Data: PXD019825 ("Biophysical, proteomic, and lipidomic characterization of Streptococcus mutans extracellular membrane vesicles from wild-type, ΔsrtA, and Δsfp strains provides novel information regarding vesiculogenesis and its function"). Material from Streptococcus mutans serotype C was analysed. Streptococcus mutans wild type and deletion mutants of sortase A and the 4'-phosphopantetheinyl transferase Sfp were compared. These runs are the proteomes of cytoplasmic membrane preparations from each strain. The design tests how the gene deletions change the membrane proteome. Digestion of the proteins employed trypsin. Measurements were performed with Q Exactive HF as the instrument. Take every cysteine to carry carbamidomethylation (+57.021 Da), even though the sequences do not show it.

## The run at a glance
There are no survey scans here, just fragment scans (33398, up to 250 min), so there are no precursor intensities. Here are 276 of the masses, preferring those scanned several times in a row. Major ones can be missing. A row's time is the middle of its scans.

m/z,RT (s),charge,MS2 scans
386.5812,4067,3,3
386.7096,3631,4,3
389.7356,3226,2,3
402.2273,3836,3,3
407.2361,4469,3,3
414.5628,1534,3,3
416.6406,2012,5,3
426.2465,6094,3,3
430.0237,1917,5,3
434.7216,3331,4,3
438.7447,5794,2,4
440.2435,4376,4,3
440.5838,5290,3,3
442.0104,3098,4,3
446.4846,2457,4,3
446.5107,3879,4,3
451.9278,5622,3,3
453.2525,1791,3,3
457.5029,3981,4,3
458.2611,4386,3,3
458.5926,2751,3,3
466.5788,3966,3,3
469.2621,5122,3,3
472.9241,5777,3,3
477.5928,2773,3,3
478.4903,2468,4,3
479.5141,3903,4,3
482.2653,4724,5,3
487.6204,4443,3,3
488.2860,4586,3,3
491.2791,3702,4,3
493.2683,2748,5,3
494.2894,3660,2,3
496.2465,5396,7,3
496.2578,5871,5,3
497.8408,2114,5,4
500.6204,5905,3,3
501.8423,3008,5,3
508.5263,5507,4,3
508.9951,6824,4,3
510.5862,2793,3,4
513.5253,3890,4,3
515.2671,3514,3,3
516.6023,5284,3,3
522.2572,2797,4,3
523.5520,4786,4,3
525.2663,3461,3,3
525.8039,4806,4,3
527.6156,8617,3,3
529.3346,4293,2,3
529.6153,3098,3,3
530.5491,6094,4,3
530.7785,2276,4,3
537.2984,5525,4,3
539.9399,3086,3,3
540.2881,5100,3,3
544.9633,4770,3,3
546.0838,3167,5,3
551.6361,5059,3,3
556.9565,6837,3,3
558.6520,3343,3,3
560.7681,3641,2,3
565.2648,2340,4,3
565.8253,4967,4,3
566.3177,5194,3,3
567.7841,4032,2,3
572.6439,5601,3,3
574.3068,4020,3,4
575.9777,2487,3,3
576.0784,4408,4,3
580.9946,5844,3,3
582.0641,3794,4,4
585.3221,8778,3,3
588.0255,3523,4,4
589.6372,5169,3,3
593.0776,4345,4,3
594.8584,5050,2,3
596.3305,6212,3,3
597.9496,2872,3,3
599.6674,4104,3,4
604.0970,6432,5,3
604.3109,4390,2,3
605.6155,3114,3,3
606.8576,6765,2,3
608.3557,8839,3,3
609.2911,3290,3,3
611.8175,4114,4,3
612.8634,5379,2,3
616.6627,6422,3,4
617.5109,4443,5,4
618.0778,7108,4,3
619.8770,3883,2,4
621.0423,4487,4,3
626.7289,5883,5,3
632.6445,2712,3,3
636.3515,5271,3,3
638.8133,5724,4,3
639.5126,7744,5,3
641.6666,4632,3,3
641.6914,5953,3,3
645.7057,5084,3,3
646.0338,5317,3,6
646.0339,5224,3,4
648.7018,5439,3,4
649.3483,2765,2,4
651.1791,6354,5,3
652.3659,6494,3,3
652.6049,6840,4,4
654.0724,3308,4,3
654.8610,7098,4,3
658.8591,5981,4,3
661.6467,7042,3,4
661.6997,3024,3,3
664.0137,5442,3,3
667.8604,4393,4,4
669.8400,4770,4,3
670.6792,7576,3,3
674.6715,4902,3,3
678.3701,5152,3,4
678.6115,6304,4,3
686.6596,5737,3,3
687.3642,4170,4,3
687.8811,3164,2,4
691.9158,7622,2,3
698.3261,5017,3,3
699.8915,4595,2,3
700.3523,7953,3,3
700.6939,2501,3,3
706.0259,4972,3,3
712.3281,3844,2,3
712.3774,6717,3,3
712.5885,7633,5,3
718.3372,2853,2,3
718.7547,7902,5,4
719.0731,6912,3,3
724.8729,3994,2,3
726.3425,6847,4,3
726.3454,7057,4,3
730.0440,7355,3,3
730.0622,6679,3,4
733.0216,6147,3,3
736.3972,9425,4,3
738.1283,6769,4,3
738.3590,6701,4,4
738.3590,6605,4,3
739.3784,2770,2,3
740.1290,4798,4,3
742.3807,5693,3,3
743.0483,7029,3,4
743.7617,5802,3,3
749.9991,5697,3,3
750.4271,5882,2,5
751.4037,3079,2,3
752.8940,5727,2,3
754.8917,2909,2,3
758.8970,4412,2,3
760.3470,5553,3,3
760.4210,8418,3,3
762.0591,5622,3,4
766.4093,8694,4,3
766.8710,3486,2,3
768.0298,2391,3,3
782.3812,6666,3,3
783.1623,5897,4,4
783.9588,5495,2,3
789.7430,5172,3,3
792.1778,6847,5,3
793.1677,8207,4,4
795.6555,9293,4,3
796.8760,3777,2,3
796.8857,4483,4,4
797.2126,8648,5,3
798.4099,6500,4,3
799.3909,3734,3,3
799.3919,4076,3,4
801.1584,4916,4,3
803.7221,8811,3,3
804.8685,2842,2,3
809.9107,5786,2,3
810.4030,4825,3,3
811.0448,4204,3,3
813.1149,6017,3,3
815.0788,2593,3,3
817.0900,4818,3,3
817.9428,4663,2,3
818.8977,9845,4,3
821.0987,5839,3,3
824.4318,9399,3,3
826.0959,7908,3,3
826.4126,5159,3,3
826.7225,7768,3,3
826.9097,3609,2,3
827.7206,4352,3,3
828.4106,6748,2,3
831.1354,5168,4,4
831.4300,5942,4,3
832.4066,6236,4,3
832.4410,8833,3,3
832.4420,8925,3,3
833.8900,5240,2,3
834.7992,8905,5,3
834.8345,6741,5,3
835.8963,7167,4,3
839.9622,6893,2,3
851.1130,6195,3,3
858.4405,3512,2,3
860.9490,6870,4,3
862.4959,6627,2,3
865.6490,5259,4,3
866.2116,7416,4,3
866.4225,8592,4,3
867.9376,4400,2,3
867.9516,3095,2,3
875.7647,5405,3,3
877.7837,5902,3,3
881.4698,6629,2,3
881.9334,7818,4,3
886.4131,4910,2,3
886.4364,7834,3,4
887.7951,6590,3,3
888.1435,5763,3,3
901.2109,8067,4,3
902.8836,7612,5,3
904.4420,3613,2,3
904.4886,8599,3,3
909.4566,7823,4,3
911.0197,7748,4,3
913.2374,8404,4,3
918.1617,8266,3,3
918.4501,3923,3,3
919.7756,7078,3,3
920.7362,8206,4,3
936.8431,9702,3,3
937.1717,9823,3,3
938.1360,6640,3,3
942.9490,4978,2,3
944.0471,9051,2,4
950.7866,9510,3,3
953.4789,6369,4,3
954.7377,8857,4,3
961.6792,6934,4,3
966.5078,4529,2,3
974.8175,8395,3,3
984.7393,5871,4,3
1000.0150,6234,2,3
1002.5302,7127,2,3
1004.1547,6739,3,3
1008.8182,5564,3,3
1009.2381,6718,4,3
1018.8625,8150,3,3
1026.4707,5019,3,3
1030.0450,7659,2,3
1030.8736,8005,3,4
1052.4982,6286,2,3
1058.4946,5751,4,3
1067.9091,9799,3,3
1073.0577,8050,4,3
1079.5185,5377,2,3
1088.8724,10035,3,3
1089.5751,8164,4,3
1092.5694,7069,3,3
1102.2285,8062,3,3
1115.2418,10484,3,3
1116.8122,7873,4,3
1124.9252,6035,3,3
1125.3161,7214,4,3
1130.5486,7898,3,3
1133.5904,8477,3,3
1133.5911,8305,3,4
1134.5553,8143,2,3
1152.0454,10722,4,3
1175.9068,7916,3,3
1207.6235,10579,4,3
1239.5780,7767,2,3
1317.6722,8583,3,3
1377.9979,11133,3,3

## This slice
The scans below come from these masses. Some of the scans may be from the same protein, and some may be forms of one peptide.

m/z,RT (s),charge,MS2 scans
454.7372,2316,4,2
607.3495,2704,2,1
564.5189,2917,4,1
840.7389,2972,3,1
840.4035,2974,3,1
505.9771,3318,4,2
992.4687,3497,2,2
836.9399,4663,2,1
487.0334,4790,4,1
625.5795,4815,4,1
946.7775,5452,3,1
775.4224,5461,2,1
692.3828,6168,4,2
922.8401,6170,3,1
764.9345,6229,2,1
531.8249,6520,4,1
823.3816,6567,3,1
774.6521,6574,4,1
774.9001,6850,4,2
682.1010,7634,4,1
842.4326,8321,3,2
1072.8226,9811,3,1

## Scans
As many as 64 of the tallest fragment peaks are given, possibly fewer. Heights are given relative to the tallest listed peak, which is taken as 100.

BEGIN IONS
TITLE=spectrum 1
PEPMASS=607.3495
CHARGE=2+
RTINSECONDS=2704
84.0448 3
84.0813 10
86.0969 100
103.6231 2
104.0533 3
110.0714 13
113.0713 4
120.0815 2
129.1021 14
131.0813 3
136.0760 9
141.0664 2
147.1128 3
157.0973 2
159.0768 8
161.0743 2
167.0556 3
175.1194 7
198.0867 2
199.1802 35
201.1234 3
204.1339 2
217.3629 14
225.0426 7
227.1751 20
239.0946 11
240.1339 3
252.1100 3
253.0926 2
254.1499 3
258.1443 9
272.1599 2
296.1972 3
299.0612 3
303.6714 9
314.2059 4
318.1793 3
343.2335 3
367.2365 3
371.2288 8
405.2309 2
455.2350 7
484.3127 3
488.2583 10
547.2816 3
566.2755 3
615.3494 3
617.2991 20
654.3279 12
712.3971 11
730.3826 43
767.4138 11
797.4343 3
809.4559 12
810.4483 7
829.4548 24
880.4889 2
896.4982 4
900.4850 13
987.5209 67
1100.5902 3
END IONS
Peak assignments: 175.12 y1 +R, 488.26 y4 +QNA, 617.30 y5 +E, 730.38 y6 +I, 829.45 y7 +V, 900.49 y8 +A, 987.52 y9 +S, 1100.59 y10 +L, 227.18 b2 +IL, 314.21 b3 +S, 484.31 b5 +AV, 296.20 b3-H2O, 367.24 b4-H2O, 199.18 a2, 131.08 internal-SA-CO, 141.07 internal-SA-H2O, 159.08 internal-SA, 201.12 internal-LS, 240.13 internal-SAV-H2O, 254.15 internal-LSA-H2O, 258.14 internal-SAV, 272.16 internal-LSA, 371.23 internal-LSAV, 84.04 imm E-H2O, 86.10 imm L/I
Sequence: ILSAVIEQNAR
ID confidence: 0.99
Alternatives: none in contention
From: Proline--tRNA ligase (proS, Q8DSJ9)

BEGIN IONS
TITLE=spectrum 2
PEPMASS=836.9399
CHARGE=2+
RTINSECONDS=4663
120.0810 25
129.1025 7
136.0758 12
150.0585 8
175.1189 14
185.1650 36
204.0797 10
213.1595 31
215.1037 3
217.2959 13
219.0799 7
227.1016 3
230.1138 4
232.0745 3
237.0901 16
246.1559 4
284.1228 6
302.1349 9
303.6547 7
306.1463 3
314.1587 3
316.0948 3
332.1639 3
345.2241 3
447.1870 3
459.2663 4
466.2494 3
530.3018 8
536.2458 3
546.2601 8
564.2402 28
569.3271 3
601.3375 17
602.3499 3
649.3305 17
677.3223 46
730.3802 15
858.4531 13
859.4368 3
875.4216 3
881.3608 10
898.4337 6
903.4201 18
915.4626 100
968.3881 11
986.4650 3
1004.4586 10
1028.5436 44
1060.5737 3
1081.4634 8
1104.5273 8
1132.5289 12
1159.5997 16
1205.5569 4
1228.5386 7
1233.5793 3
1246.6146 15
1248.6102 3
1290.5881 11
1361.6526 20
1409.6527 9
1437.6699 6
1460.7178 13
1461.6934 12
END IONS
Peak assignments: 175.12 y1 +R, 246.16 y2 +A, 345.22 y3 +V, 459.27 y4 +N, 530.30 y5 +A, 601.34 y6 +A, 730.38 y7 +E, 858.45 y8 +Q, 915.46 y9 +G, 1028.54 y10 +I, 1159.60 y11 +M, 1246.61 y12 +S, 1361.65 y13 +D, 1460.72 y14 +V, 213.16 b2 +LV, 898.43 y9-NH3, 185.17 a2, 215.10 internal-VD, 219.08 internal-SM, 284.12 internal-VDS-H2O, 302.13 internal-VDS, 332.16 internal-SMI, 447.19 internal-DSMI
Sequence: LVVDSMIGQEAANVAR
ID confidence: 0.99
Alternatives: none in contention
From: Signal recognition particle protein (ffh, Q54431)

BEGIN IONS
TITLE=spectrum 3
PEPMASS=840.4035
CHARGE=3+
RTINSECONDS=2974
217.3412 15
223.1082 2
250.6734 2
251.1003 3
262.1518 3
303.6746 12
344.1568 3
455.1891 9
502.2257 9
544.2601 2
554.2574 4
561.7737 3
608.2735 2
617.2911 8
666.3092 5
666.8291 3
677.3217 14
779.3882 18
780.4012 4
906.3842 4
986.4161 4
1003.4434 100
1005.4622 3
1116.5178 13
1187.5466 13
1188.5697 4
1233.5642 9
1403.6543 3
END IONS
Peak assignments: 262.15 y2 +SR, 677.32 y6, 906.38 y8 +ND, 1003.44 y9 +P, 502.23 y9++, 1116.52 y10 +I, 1187.55 y11 +A, 251.10 b2 +YS, 666.31 b6, 779.39 b7 +I, 1233.56 b12, 617.29 b12++, 666.83 b13++ +V, 1403.65 b14 +A, 986.42 y9-NH3, 544.26 b11-H2O++, 608.27 b12-H2O++, 223.11 a2, 455.19 internal-PDGGQ, 554.26 internal-PDGGQV
Sequence: YSSAKEIPDGGQVAIPNDATNESR
ID confidence: 0.90
Alternatives: none in contention
From: Lipoprotein (IGS65_008920, A0AAX1K2N1)

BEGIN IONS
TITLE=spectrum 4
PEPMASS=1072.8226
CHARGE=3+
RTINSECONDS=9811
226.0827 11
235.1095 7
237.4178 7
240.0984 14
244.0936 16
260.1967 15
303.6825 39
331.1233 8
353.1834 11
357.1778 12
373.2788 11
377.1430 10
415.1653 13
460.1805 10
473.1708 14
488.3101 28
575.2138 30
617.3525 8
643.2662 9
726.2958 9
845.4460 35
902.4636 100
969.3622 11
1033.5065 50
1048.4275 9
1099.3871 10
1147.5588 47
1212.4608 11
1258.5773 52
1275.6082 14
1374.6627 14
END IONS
Peak assignments: 260.20 y2 +LK, 373.28 y3 +I, 488.31 y4 +D, 617.35 y5 +E, 845.45 y7 +PM, 902.46 y8 +G, 1033.51 y9 +M, 1147.56 y10 +N, 1275.61 y11 +Q, 1374.66 y12 +V, 244.09 b2 +EN, 331.12 b3 +S, 969.36 b8, 1258.58 y11-NH3, 226.08 b2-H2O, 460.18 b4-H2O, 575.21 b5-H2O, 1099.39 b9-NH3, 235.11 internal-SF, 357.18 internal-QLD, 377.14 internal-DFN, 415.17 internal-GPME, 473.17 internal-PMED
Sequence: ENSFDFNDFIEQLDQVQNMGPMEDILK
ID confidence: 0.99
Alternatives: none in contention
From: a variant or close relative of Signal recognition particle protein (ffh, Q54431)

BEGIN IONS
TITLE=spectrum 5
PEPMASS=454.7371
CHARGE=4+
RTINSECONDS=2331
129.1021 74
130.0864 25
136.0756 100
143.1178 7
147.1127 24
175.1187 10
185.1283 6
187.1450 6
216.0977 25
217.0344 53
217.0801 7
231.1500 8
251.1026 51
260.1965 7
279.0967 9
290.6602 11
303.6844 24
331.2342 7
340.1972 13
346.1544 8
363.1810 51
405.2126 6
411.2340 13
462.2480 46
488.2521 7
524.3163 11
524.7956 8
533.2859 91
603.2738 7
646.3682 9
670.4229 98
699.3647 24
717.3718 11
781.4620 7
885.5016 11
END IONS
Peak assignments: 147.11 y1 +K, 260.20 y2 +L, 331.23 y3 +A, 670.42 y6 +PNK, 524.80 y9++ +YSQ, 405.21 b3 +FKE, 129.10 y1-H2O, 130.09 y1-NH3, 781.46 y7-NH3, 340.20 internal-PNK, 411.23 internal-PNKA, 524.32 internal-PNKAL, 136.08 imm Y
Sequence: FKEFTDYSQPNKALK
ID confidence: 0.99
Alternatives: none in contention
From: Lipoprotein (IGS65_008920, A0AAX1K2N1)

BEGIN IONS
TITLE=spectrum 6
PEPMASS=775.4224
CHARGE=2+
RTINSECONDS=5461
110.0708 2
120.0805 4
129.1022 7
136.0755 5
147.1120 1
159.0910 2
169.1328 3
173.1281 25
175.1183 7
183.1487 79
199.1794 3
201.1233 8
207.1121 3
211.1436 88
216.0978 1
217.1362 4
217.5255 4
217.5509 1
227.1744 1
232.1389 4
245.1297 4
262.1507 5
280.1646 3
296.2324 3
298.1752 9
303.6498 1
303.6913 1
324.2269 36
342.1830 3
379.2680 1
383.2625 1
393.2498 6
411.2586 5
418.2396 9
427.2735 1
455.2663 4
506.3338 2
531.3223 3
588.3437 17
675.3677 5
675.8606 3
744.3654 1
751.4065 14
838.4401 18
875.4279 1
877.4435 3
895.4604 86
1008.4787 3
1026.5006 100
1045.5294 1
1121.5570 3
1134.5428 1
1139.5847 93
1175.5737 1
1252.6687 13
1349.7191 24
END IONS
Peak assignments: 175.12 y1 +R, 262.15 y2 +S, 418.24 y4 +GV, 531.32 y5 +I, 588.34 y6 +G, 751.41 y7 +Y, 838.44 y8 +S, 895.46 y9 +G, 1026.50 y10 +M, 1139.58 y11 +I, 1252.67 y12 +I, 1349.72 y13 +P, 675.37 y13++, 201.12 b2 +SI, 298.18 b3 +P, 411.26 b4 +I, 877.44 y9-H2O, 280.16 b3-H2O, 393.25 b4-H2O, 506.33 b5-H2O, 173.13 a2, 383.26 a4, 183.15 internal-IP-CO, 199.18 internal-II-CO, 211.14 internal-IP, 217.14 internal-IM-CO, 227.17 internal-II, 245.13 internal-IM, 324.23 internal-IPI, 455.27 internal-PIIM, 136.08 imm Y
Sequence: SIPIIMGSYGIGVSR
ID confidence: 0.99
Alternatives: none in contention
From: Proline--tRNA ligase (proS, Q8DSJ9)

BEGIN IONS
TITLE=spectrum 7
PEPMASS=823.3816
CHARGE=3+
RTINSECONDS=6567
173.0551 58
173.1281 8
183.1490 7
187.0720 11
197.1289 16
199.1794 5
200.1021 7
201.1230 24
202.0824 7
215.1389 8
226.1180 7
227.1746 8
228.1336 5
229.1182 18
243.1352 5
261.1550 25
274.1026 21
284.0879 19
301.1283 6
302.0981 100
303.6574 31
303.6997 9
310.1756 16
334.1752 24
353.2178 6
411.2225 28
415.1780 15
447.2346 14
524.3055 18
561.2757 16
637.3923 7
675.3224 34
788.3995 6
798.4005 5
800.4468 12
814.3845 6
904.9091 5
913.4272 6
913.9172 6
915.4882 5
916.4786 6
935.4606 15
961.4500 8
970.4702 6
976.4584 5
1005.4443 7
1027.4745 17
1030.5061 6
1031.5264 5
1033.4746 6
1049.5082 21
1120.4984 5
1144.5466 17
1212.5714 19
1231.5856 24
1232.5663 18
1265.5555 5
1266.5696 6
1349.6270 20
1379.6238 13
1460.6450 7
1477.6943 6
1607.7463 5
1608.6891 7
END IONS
Peak assignments: 261.16 y2 +NK, 447.23 y3 +W, 561.28 y4 +N, 675.32 y5 +N, 788.40 y6 +L, 935.46 y7 +F, 1049.51 y8 +N, 1212.57 y9 +Y, 1349.63 y10 +H, 1477.69 y11 +Q, 913.43 y14++ +NSF, 1027.47 y16++ +DI, 173.06 b2 +N[+0.9840]G, 302.10 b3 +E, 415.18 b4 +I, 1460.65 y11-NH3, 1607.75 y12-NH3, 904.91 y14-NH3++, 961.45 y15-NH3++, 284.09 b3-H2O, 274.10 a3, 187.07 internal-GE, 201.12 internal-ID-CO, 202.08 internal-NS, 215.14 internal-EI-CO, 228.13 internal-IN, 229.12 internal-ID, 243.14 internal-EI, 301.13 internal-HY
Sequence: N[+0.9840]GEIDINSFQHYNFLNNWNK
ID confidence: 0.95
Alternatives: none in contention
From: Lipoprotein (IGS65_008920, A0AAX1K2N1)

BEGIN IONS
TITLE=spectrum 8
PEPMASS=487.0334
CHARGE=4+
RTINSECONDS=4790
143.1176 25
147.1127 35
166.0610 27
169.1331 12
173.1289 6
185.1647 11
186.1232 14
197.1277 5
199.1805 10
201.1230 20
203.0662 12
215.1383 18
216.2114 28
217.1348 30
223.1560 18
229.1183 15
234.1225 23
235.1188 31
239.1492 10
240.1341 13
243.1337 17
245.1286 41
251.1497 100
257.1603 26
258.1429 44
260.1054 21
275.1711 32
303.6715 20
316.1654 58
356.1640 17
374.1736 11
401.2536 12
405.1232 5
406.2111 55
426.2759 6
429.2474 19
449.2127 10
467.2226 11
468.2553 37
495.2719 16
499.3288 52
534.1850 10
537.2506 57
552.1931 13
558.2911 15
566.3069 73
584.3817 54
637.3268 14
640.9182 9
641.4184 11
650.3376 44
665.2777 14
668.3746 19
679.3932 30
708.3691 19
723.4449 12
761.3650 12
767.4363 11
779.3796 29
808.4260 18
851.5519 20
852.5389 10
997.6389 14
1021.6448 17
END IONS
Peak assignments: 147.11 y1 +K, 499.33 y9++, 584.38 y11++ +GL, 640.92 y12++ +I, 552.19 b5, 665.28 b6 +L, 534.19 b5-H2O, 641.42 y12++ isotope
Sequence: FSDSDLIGLPIRVTVGKK
ID confidence: 0.90
Alternatives: none in contention
From: Proline--tRNA ligase (proS, Q8DSJ9)
Probable co-eluting peptide: HLESLGAIVEEVSLPHSK (4+), giving 251.15 b2, 467.22 b4, 468.26 y4, 637.33 b6, 668.37 y6, 708.37 b7, 767.44 y7

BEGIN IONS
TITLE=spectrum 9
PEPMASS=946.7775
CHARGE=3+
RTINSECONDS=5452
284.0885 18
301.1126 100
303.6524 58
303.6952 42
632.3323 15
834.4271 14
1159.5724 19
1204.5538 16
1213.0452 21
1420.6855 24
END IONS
Peak assignments: 632.33 y5, 1159.57 y9, 1420.69 y11 +NF, 301.11 b3 +NGE, 1204.55 y19-NH3++, 284.09 b3-NH3
Sequence: NGEIDINSFQHYNFLNNWNKENK
ID confidence: 0.60
Alternatives: none in contention
From: Lipoprotein (IGS65_008920, A0AAX1K2N1), if the peptide is right

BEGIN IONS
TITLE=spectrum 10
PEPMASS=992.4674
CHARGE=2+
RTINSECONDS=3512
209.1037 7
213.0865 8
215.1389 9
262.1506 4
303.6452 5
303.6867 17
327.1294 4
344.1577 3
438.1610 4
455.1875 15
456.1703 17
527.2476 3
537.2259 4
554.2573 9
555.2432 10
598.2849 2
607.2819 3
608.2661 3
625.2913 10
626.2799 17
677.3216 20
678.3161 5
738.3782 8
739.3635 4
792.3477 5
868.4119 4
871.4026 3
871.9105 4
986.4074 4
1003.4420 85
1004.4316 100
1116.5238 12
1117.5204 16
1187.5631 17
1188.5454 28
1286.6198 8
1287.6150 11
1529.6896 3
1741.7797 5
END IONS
Compared with scan 3, the neutral mass is about 535.27 Da lighter. Recurring here: that scan's y2, y6, y9, y10 and y11.
Peak assignments: 262.15 y2 +SR, 677.32 y6, 792.35 y7 +D, 1003.44 y9 +PN, 1116.52 y10 +I, 1187.56 y11 +A, 1286.62 y12 +V, 1741.78 y17, 871.40 y17++, 868.41 b9, 986.41 y9-NH3, 215.14 a2, 327.13 internal-PND, 456.17 internal-PDGGQ[+0.9840], 555.24 internal-PDGGQ[+0.9840]V, 871.91 y17++ isotope, 1117.52 y10 isotope, 1287.62 y12 isotope
Sequence: EIPDGGQ[+0.9840]VAIPNDATNESR
ID confidence: 0.75
Alternatives: EIPDGGQVAIPN[+0.9840]DATNESR (0.10)
From: Lipoprotein (IGS65_008920, A0AAX1K2N1)

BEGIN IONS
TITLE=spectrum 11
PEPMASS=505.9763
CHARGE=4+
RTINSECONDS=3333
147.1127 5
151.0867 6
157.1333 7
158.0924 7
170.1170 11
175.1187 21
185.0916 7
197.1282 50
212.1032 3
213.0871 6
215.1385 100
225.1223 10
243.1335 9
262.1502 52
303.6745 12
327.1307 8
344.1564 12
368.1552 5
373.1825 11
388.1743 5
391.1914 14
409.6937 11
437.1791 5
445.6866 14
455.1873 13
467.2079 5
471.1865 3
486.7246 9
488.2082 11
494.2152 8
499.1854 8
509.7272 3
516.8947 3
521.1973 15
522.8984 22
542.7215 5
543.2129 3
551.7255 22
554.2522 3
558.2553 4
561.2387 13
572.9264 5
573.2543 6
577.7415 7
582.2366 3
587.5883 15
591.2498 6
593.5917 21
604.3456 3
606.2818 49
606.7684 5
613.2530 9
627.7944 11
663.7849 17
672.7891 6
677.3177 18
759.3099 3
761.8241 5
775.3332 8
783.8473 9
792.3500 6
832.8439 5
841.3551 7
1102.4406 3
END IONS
Peak assignments: 175.12 y1 +R, 262.15 y2 +S, 391.19 y3 +E, 606.28 y5 +TN, 677.32 y6 +A, 521.20 y9++ +PND[+37.9469], 577.74 y10++ +I, 613.25 y11++ +A, 783.85 y15++, 841.36 y16++ +D, 243.13 b2 +EI, 158.09 y1-NH3, 373.18 y3-H2O, 488.21 y4-NH3, 775.33 y15-NH3++, 832.84 y16-NH3++, 225.12 b2-H2O, 215.14 a2, 185.09 internal-PD-CO, 212.10 internal-PN, 213.09 internal-PD, 327.13 internal-PDGG, 455.19 internal-PDGGQ, 554.25 internal-PDGGQV
Sequence: EIPDGGQVAIPNDATNESR, carrying a calcium ion in place of two protons (+37.947 Da) at an undetermined site
ID confidence: 0.90
Alternatives: none in contention
From: Lipoprotein (IGS65_008920, A0AAX1K2N1)

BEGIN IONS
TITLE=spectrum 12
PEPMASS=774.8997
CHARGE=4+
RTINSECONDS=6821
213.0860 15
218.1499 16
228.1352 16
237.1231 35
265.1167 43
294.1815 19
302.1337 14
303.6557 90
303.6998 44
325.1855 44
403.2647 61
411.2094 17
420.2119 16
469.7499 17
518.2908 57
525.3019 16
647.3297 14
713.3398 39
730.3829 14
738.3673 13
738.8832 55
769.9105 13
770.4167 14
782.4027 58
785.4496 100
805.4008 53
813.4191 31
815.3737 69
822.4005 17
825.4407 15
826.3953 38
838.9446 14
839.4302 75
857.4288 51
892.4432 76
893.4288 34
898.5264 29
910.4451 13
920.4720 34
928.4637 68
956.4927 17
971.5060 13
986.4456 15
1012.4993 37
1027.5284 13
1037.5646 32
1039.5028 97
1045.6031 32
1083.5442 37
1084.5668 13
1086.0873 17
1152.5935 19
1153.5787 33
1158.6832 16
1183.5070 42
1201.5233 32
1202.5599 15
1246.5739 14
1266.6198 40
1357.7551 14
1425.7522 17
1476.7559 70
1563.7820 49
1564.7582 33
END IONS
Peak assignments: 218.15 y2 +AK, 403.26 y4 +GK, 518.29 y5 +N[+0.9840], 647.33 y6 +E, 805.40 y8 +GT, 892.44 y9 +S, 1039.50 y10 +F, 1152.59 y11 +L, 1266.62 y12 +N, 1476.76 y14 +PI, 738.88 y14++, 1563.78 y15 +S, 782.40 y15++, 838.94 y16++ +I, 920.47 y17++ +Y, 857.43 b8, 956.49 b9 +V, 1027.53 b10 +A, 730.38 y7-H2O, 738.37 b7-H2O, 839.43 b8-H2O, 420.21 b8-H2O++, 469.75 b9-H2O++, 228.14 internal-IN, 237.12 internal-TY-CO, 265.12 internal-TY, 302.13 internal-AET, 325.19 internal-PIN
Sequence: ENKGDLVTVAETYISPINLFSGTEN[+0.9840]GKAK
ID confidence: 0.99
Alternatives: none in contention
From: Lipoprotein (IGS65_008920, A0AAX1K2N1)

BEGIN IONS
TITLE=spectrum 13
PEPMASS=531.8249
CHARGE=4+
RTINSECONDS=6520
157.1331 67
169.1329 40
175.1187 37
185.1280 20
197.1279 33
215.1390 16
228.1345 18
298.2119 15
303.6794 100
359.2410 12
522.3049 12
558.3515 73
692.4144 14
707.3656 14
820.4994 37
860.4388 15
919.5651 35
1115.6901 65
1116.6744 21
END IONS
Peak assignments: 175.12 y1 +R, 692.41 y5, 820.50 y6 +K, 919.57 y7 +V, 1115.69 y9 +PV, 558.35 y9++, 185.13 b2 +LA, 298.21 b3 +L, 157.13 a2, 169.13 internal-PV-CO, 197.13 internal-PV
Sequence: LALLEADVALPVVKEFIKR
ID confidence: 0.90
Alternatives: none in contention
From: Signal recognition particle protein (ffh, Q54431)

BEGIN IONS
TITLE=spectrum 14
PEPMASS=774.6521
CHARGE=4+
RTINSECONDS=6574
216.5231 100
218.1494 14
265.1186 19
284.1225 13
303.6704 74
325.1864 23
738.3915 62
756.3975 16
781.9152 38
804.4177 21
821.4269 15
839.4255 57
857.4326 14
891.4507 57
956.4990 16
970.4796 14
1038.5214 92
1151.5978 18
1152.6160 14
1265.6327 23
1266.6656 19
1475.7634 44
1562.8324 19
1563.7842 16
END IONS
Compared with scan 12, this peptide measures about 0.99 Da lighter. Recurring here: scan 12's b8, b9 and y2. Moved by the same mass: scan 12's y8 to 804.42, y9 to 891.45, y10 to 1038.52, y11 to 1151.60, y12 to 1265.63.
Peak assignments: 218.15 y2 +AK, 804.42 y8, 891.45 y9 +S, 1038.52 y10 +F, 1151.60 y11 +L, 1265.63 y12 +N, 1475.76 y14 +PI, 738.39 y14++, 1562.83 y15 +S, 781.92 y15++, 756.40 b7, 857.43 b8 +T, 956.50 b9 +V, 839.43 b8-H2O, 265.12 internal-TY, 325.19 internal-PIN
Sequence: ENKGDLVTVAETYISPINLFSGTENGKAK
ID confidence: 0.90
Alternatives: none in contention
From: Lipoprotein (IGS65_008920, A0AAX1K2N1)

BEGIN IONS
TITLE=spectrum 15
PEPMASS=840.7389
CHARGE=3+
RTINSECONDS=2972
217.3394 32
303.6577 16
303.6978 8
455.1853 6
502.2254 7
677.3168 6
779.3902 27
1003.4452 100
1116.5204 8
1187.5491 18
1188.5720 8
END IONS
Peak assignments: 677.32 y6, 1003.45 y9 +PND, 502.23 y9++, 1116.52 y10 +I, 1187.55 y11 +A, 779.39 b7, 455.19 internal-PDGGQ
Sequence: YSSAKEIPDGGQVAIPNDATNESR picked at isotope +1
ID confidence: 0.60
Alternatives: none in contention
From: Lipoprotein (IGS65_008920, A0AAX1K2N1), if the peptide is right

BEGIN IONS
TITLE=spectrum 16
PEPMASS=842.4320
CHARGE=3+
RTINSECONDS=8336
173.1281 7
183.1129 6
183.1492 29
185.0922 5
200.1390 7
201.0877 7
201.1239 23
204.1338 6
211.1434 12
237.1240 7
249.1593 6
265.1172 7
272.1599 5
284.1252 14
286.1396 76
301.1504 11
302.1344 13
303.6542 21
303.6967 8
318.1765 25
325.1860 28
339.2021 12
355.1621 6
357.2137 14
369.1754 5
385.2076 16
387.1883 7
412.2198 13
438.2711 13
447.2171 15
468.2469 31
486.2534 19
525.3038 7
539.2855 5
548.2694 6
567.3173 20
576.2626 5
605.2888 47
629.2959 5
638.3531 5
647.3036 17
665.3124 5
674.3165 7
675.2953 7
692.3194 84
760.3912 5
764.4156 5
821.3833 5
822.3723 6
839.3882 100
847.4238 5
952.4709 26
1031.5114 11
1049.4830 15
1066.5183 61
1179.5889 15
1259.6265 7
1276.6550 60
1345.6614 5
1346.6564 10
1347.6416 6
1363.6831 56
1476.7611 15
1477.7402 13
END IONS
Peak assignments: 204.13 y2 +GK, 318.18 y3 +N, 447.22 y4 +E, 548.27 y5 +T, 605.29 y6 +G, 692.32 y7 +S, 839.39 y8 +F, 952.47 y9 +L, 1066.52 y10 +N, 1179.59 y11 +I, 1276.66 y12 +P, 1363.68 y13 +S, 1476.76 y14 +I, 286.14 b3 +GDL, 385.21 b4 +V, 486.25 b5 +T, 301.15 y3-NH3, 674.32 y7-H2O, 675.30 y7-NH3, 821.38 y8-H2O, 1049.48 y10-NH3, 1259.63 y12-NH3, 1345.66 y13-H2O, 1346.66 y13-NH3, 468.25 b5-H2O, 567.32 b6-H2O, 638.35 b7-H2O, 1031.51 b10-H2O, 357.21 a4, 173.13 internal-VT-CO, 183.11 internal-VT-H2O, 183.15 internal-PI-CO, 185.09 internal-SP, 201.09 internal-AE, 201.12 internal-VT, 211.14 internal-PI, 237.12 internal-TY-CO, 265.12 internal-TY, 272.16 internal-TVA, 284.13 internal-AET-H2O, 302.13 internal-AET, 325.19 internal-PIN, 412.22 internal-SPIN, 438.27 internal-PINL
Sequence: GDLVTVAETYISPINLFSGTENGK
ID confidence: 0.99
Alternatives: none in contention
From: Lipoprotein (IGS65_008920, A0AAX1K2N1)

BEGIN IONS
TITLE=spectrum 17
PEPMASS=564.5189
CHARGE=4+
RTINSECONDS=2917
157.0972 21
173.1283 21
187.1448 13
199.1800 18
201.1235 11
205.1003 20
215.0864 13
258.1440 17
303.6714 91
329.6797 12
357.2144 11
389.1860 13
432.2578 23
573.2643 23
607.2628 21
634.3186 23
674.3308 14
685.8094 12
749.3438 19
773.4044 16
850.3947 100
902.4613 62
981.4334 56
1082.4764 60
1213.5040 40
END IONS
Peak assignments: 432.26 y3 +KER, 634.32 y5 +SD, 749.34 y6 +D, 850.39 y7 +T, 981.43 y8 +M, 1082.48 y9 +T, 607.26 y10++ +M, 573.26 b5, 157.10 internal-VG, 173.13 internal-TV-CO, 201.12 internal-TV, 258.14 internal-KE, 357.21 internal-TVGV, 389.19 internal-GVMT
Sequence: NDKNTLTVGVMTMTDSDKER
ID confidence: 0.90
Alternatives: none in contention
From: Lipoprotein (IGS65_008920, A0AAX1K2N1)

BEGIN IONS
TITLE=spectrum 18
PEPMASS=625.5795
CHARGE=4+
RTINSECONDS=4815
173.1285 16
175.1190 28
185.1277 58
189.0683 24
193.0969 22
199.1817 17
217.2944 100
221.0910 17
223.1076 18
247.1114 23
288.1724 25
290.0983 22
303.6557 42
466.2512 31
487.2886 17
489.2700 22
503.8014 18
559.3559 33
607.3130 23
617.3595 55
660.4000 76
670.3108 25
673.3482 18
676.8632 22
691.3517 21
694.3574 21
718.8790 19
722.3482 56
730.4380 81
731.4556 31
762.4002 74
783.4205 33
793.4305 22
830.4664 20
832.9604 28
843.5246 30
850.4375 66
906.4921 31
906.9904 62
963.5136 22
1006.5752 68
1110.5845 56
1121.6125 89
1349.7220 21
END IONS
Peak assignments: 607.31 y5, 722.35 y6 +D, 850.44 y7 +K, 963.51 y8 +I, 1110.58 y9 +F, 676.86 y11++ +NK, 783.42 y13++ +NV, 832.96 y14++ +V, 906.49 y15++ +F, 185.13 b2 +IA, 670.31 b8-H2O, 906.99 y15++ isotope
Sequence: IASGSGNTFVNVNKFIKDFNQAK
ID confidence: 0.90
Alternatives: none in contention
From: Signal recognition particle protein (ffh, Q54431)
Probable co-eluting peptide: MGYSSDIDYILKENVK (3+), giving 189.07 b2, 617.36 y5, 730.44 y6, 843.52 y7, 1121.61 y9, 1349.72 y11

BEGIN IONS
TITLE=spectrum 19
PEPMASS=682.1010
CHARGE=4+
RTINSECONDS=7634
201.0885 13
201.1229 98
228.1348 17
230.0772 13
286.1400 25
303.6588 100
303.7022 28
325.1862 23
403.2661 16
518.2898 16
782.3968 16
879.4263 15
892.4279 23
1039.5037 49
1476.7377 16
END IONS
Relative to scan 12, this peptide measures about 371.19 Da lighter. The peaks in common include scan 12's y4, y5, y9, y10 and y15++.
Peak assignments: 403.27 y4, 518.29 y5 +N[+0.9840], 892.43 y9, 1039.50 y10 +F, 782.40 y15++, 286.14 b3 +GDL, 201.12 y2-NH3, 228.13 internal-IN, 325.19 internal-PIN
Sequence: GDLVTVAETYISPINLFSGTEN[+0.9840]GKAK
ID confidence: 0.60
Alternatives: none in contention
From: Lipoprotein (IGS65_008920, A0AAX1K2N1), if the peptide is right

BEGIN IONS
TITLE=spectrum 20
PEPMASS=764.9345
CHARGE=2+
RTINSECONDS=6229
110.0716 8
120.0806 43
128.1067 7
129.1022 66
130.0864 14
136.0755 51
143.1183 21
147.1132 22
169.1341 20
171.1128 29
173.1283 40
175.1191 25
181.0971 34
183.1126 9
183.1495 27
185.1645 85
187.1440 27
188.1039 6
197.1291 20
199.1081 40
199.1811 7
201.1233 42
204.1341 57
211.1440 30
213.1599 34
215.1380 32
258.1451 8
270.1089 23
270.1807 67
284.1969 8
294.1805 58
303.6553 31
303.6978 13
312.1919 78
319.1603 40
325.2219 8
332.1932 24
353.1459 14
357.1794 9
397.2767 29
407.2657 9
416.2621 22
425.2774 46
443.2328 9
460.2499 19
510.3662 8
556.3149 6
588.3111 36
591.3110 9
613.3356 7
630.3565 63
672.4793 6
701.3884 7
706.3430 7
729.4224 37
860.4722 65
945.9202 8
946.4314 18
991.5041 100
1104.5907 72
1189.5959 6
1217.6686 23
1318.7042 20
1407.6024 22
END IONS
Peak assignments: 147.11 y1 +K, 204.13 y2 +G, 332.19 y4 +GA, 460.25 y5 +Q, 630.36 y7 +GL, 729.42 y8 +V, 860.47 y9 +M, 991.50 y10 +M, 1104.59 y11 +I, 1217.67 y12 +I, 1318.70 y13 +T, 211.14 b2 +IP, 312.19 b3 +T, 425.28 b4 +I, 129.10 y1-H2O, 130.09 y1-NH3, 258.15 y3-NH3, 556.31 y6-NH3, 613.34 y7-NH3, 294.18 b3-H2O, 407.27 b4-H2O, 183.15 a2, 284.20 a3, 143.12 internal-GL-CO, 171.11 internal-GL, 181.10 internal-PT-H2O, 187.14 internal-TI-CO, 197.13 internal-TI-H2O, 199.11 internal-PT, 215.14 internal-TI, 270.18 internal-VGL
Sequence: IPTIIMMVGLQGAGK
ID confidence: 0.99
Alternatives: none in contention
From: Signal recognition particle protein (ffh, Q54431)

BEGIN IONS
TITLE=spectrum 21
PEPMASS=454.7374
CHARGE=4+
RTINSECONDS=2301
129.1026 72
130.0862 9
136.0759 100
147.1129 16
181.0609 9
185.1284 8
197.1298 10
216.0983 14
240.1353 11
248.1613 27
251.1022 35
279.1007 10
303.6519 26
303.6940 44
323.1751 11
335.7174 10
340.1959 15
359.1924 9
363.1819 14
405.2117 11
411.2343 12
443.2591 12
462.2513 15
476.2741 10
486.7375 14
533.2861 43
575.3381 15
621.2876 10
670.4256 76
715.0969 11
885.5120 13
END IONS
The same precursor as scan 5. Recurring here: scan 5's b3, y1 and y6.
Peak assignments: 147.11 y1 +K, 670.43 y6, 335.72 y6++, 885.51 y8 +SQ, 443.26 y8++, 405.21 b3 +FKE, 129.10 y1-H2O, 130.09 y1-NH3, 340.20 internal-PNK, 411.23 internal-PNKA, 136.08 imm Y
Sequence: FKEFTDYSQPNKALK
ID confidence: 0.90
Alternatives: none in contention
From: Lipoprotein (IGS65_008920, A0AAX1K2N1)

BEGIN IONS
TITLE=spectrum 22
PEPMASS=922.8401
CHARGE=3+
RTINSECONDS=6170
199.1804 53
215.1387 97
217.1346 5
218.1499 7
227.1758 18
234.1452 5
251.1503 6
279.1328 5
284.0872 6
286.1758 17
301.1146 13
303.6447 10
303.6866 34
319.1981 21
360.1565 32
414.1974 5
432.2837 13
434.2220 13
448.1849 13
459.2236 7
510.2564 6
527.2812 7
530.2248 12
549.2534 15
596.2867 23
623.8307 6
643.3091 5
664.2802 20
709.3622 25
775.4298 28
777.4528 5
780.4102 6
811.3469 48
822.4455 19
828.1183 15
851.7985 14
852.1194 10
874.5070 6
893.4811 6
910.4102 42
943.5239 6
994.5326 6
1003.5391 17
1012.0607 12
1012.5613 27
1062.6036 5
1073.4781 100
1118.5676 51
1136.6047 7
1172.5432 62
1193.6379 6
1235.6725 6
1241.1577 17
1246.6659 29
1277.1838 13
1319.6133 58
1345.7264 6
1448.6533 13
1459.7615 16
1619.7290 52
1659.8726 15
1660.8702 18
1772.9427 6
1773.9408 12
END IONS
Peak assignments: 218.15 y2 +AK, 319.20 y3 +T, 432.28 y4 +L, 775.43 y7 +SQQ, 874.51 y8 +V, 1003.54 y9 +E, 1118.57 y10 +D, 1246.67 y11 +K, 623.83 y11++, 1345.73 y12 +V, 1459.76 y13 +N, 1659.87 y15 +TV, 1772.94 y16 +I, 943.52 y17++ +L, 1012.06 y18++ +H, 1241.16 y22++, 215.14 b2 +TL, 286.18 b3 +A, 994.53 b9, 360.16 internal-PFD, 459.22 internal-PFDV, 709.36 internal-PFDVHL, 1012.56 y18++ isotope, 1660.87 y15 isotope, 1773.94 y16 isotope
Sequence: TLAPFDVHLITVNVKDEVSQQLTAK
ID confidence: 0.99
Alternatives: none in contention
From: Proline--tRNA ligase (proS, Q8DSJ9)
Probable co-eluting peptide: IIGNEFVYVFDDEASK (2+), giving 227.18 b2, 234.15 y2, 434.22 y4, 527.28 b5, 549.25 y5, 664.28 y6, 811.35 y7, 910.41 y8, 1073.48 y9, 1172.54 y10, 1319.61 y11, 1448.65 y12, 1619.73 y14

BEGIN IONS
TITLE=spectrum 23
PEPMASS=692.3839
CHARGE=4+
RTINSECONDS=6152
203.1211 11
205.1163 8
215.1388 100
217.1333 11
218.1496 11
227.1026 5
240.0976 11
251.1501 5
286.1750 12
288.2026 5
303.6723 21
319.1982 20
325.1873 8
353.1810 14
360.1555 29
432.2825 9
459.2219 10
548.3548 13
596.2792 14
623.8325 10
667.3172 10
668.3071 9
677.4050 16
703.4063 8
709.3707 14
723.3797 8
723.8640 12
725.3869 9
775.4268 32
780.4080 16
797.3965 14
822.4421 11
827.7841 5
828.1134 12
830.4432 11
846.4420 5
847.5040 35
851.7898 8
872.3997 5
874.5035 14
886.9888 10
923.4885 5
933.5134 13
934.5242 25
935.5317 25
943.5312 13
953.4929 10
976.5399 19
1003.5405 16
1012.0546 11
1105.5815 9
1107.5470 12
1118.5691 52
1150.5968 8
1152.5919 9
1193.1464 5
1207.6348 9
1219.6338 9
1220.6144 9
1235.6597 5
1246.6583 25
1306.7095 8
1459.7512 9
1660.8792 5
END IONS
Same neutral mass as scan 22, at another charge and at about the same time. The peaks in common include scan 22's y8, y9, y10, y11, y11++, y13, y17++ and y18++.
Peak assignments: 218.15 y2 +AK, 319.20 y3 +T, 432.28 y4 +L, 775.43 y7 +SQQ, 874.50 y8 +V, 1003.54 y9 +E, 1118.57 y10 +D, 1246.66 y11 +K, 623.83 y11++, 1459.75 y13 +NV, 830.44 y15++ +TV, 886.99 y16++ +I, 943.53 y17++ +L, 1012.05 y18++ +H, 827.78 y22+++, 215.14 b2 +TL, 286.18 b3 +A, 934.52 y17-H2O++, 251.15 internal-HL, 360.16 internal-PFD, 459.22 internal-PFDV, 596.28 internal-PFDVH, 828.11 y22+++ isotope
Sequence: TLAPFDVHLITVNVKDEVSQQLTAK
ID confidence: 0.99
Alternatives: none in contention
From: Proline--tRNA ligase (proS, Q8DSJ9)

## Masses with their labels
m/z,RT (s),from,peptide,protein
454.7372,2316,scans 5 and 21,FKEFTDYSQPNKALK,Lipoprotein (A0AAX1K2N1)
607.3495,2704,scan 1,ILSAVIEQNAR,proS
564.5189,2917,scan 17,NDKNTLTVGVMTMTDSDKER,Lipoprotein (A0AAX1K2N1)
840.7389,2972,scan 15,YSSAKEIPDGGQVAIPNDATNESR picked at isotope +1 (uncertain),"Lipoprotein (A0AAX1K2N1), if the peptide is right"
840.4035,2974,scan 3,YSSAKEIPDGGQVAIPNDATNESR,Lipoprotein (A0AAX1K2N1)
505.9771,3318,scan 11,EIPDGGQVAIPNDATNESR with a calcium ion in place of two protons (+37.947 Da); the site is not settled,Lipoprotein (A0AAX1K2N1)
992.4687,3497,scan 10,EIPDGGQ[+0.9840]VAIPNDATNESR (site uncertain),Lipoprotein (A0AAX1K2N1)
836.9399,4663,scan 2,LVVDSMIGQEAANVAR,ffh
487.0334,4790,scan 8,FSDSDLIGLPIRVTVGKK,proS
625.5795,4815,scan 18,IASGSGNTFVNVNKFIKDFNQAK,ffh
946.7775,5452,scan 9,NGEIDINSFQHYNFLNNWNKENK (uncertain),"Lipoprotein (A0AAX1K2N1), if the peptide is right"
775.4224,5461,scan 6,SIPIIMGSYGIGVSR,proS
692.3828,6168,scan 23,TLAPFDVHLITVNVKDEVSQQLTAK,proS
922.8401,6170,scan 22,TLAPFDVHLITVNVKDEVSQQLTAK,proS
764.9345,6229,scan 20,IPTIIMMVGLQGAGK,ffh
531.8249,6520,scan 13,LALLEADVALPVVKEFIKR,ffh
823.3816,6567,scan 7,N[+0.9840]GEIDINSFQHYNFLNNWNK,Lipoprotein (A0AAX1K2N1)
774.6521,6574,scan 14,ENKGDLVTVAETYISPINLFSGTENGKAK,Lipoprotein (A0AAX1K2N1)
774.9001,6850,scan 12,ENKGDLVTVAETYISPINLFSGTEN[+0.9840]GKAK,Lipoprotein (A0AAX1K2N1)
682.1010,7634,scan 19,GDLVTVAETYISPINLFSGTEN[+0.9840]GKAK (uncertain),"Lipoprotein (A0AAX1K2N1), if the peptide is right"
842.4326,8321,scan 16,GDLVTVAETYISPINLFSGTENGK,Lipoprotein (A0AAX1K2N1)
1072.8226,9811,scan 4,ENSFDFNDFIEQLDQVQNMGPMEDILK,a variant or close relative of ffh

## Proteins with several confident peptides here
- Scans 1, 6, 8, 22 and 23: 4 peptides of Proline--tRNA ligase (proS, Q8DSJ9). These scans cover residues 470-495, 517-541 and 566-583 of its 616 residues.
- Scans 2, 4, 13, 18 and 20: 5 peptides of Signal recognition particle protein (ffh, Q54431) or of its close relatives.
- Scans 3, 5, 7, 10, 11, 12, 14, 16, 17 and 21: 7 peptides of Lipoprotein (IGS65_008920, A0AAX1K2N1). These scans cover residues 27-46 and 63-150 of its 280 residues. Scans 9, 15 and 19 may belong here too.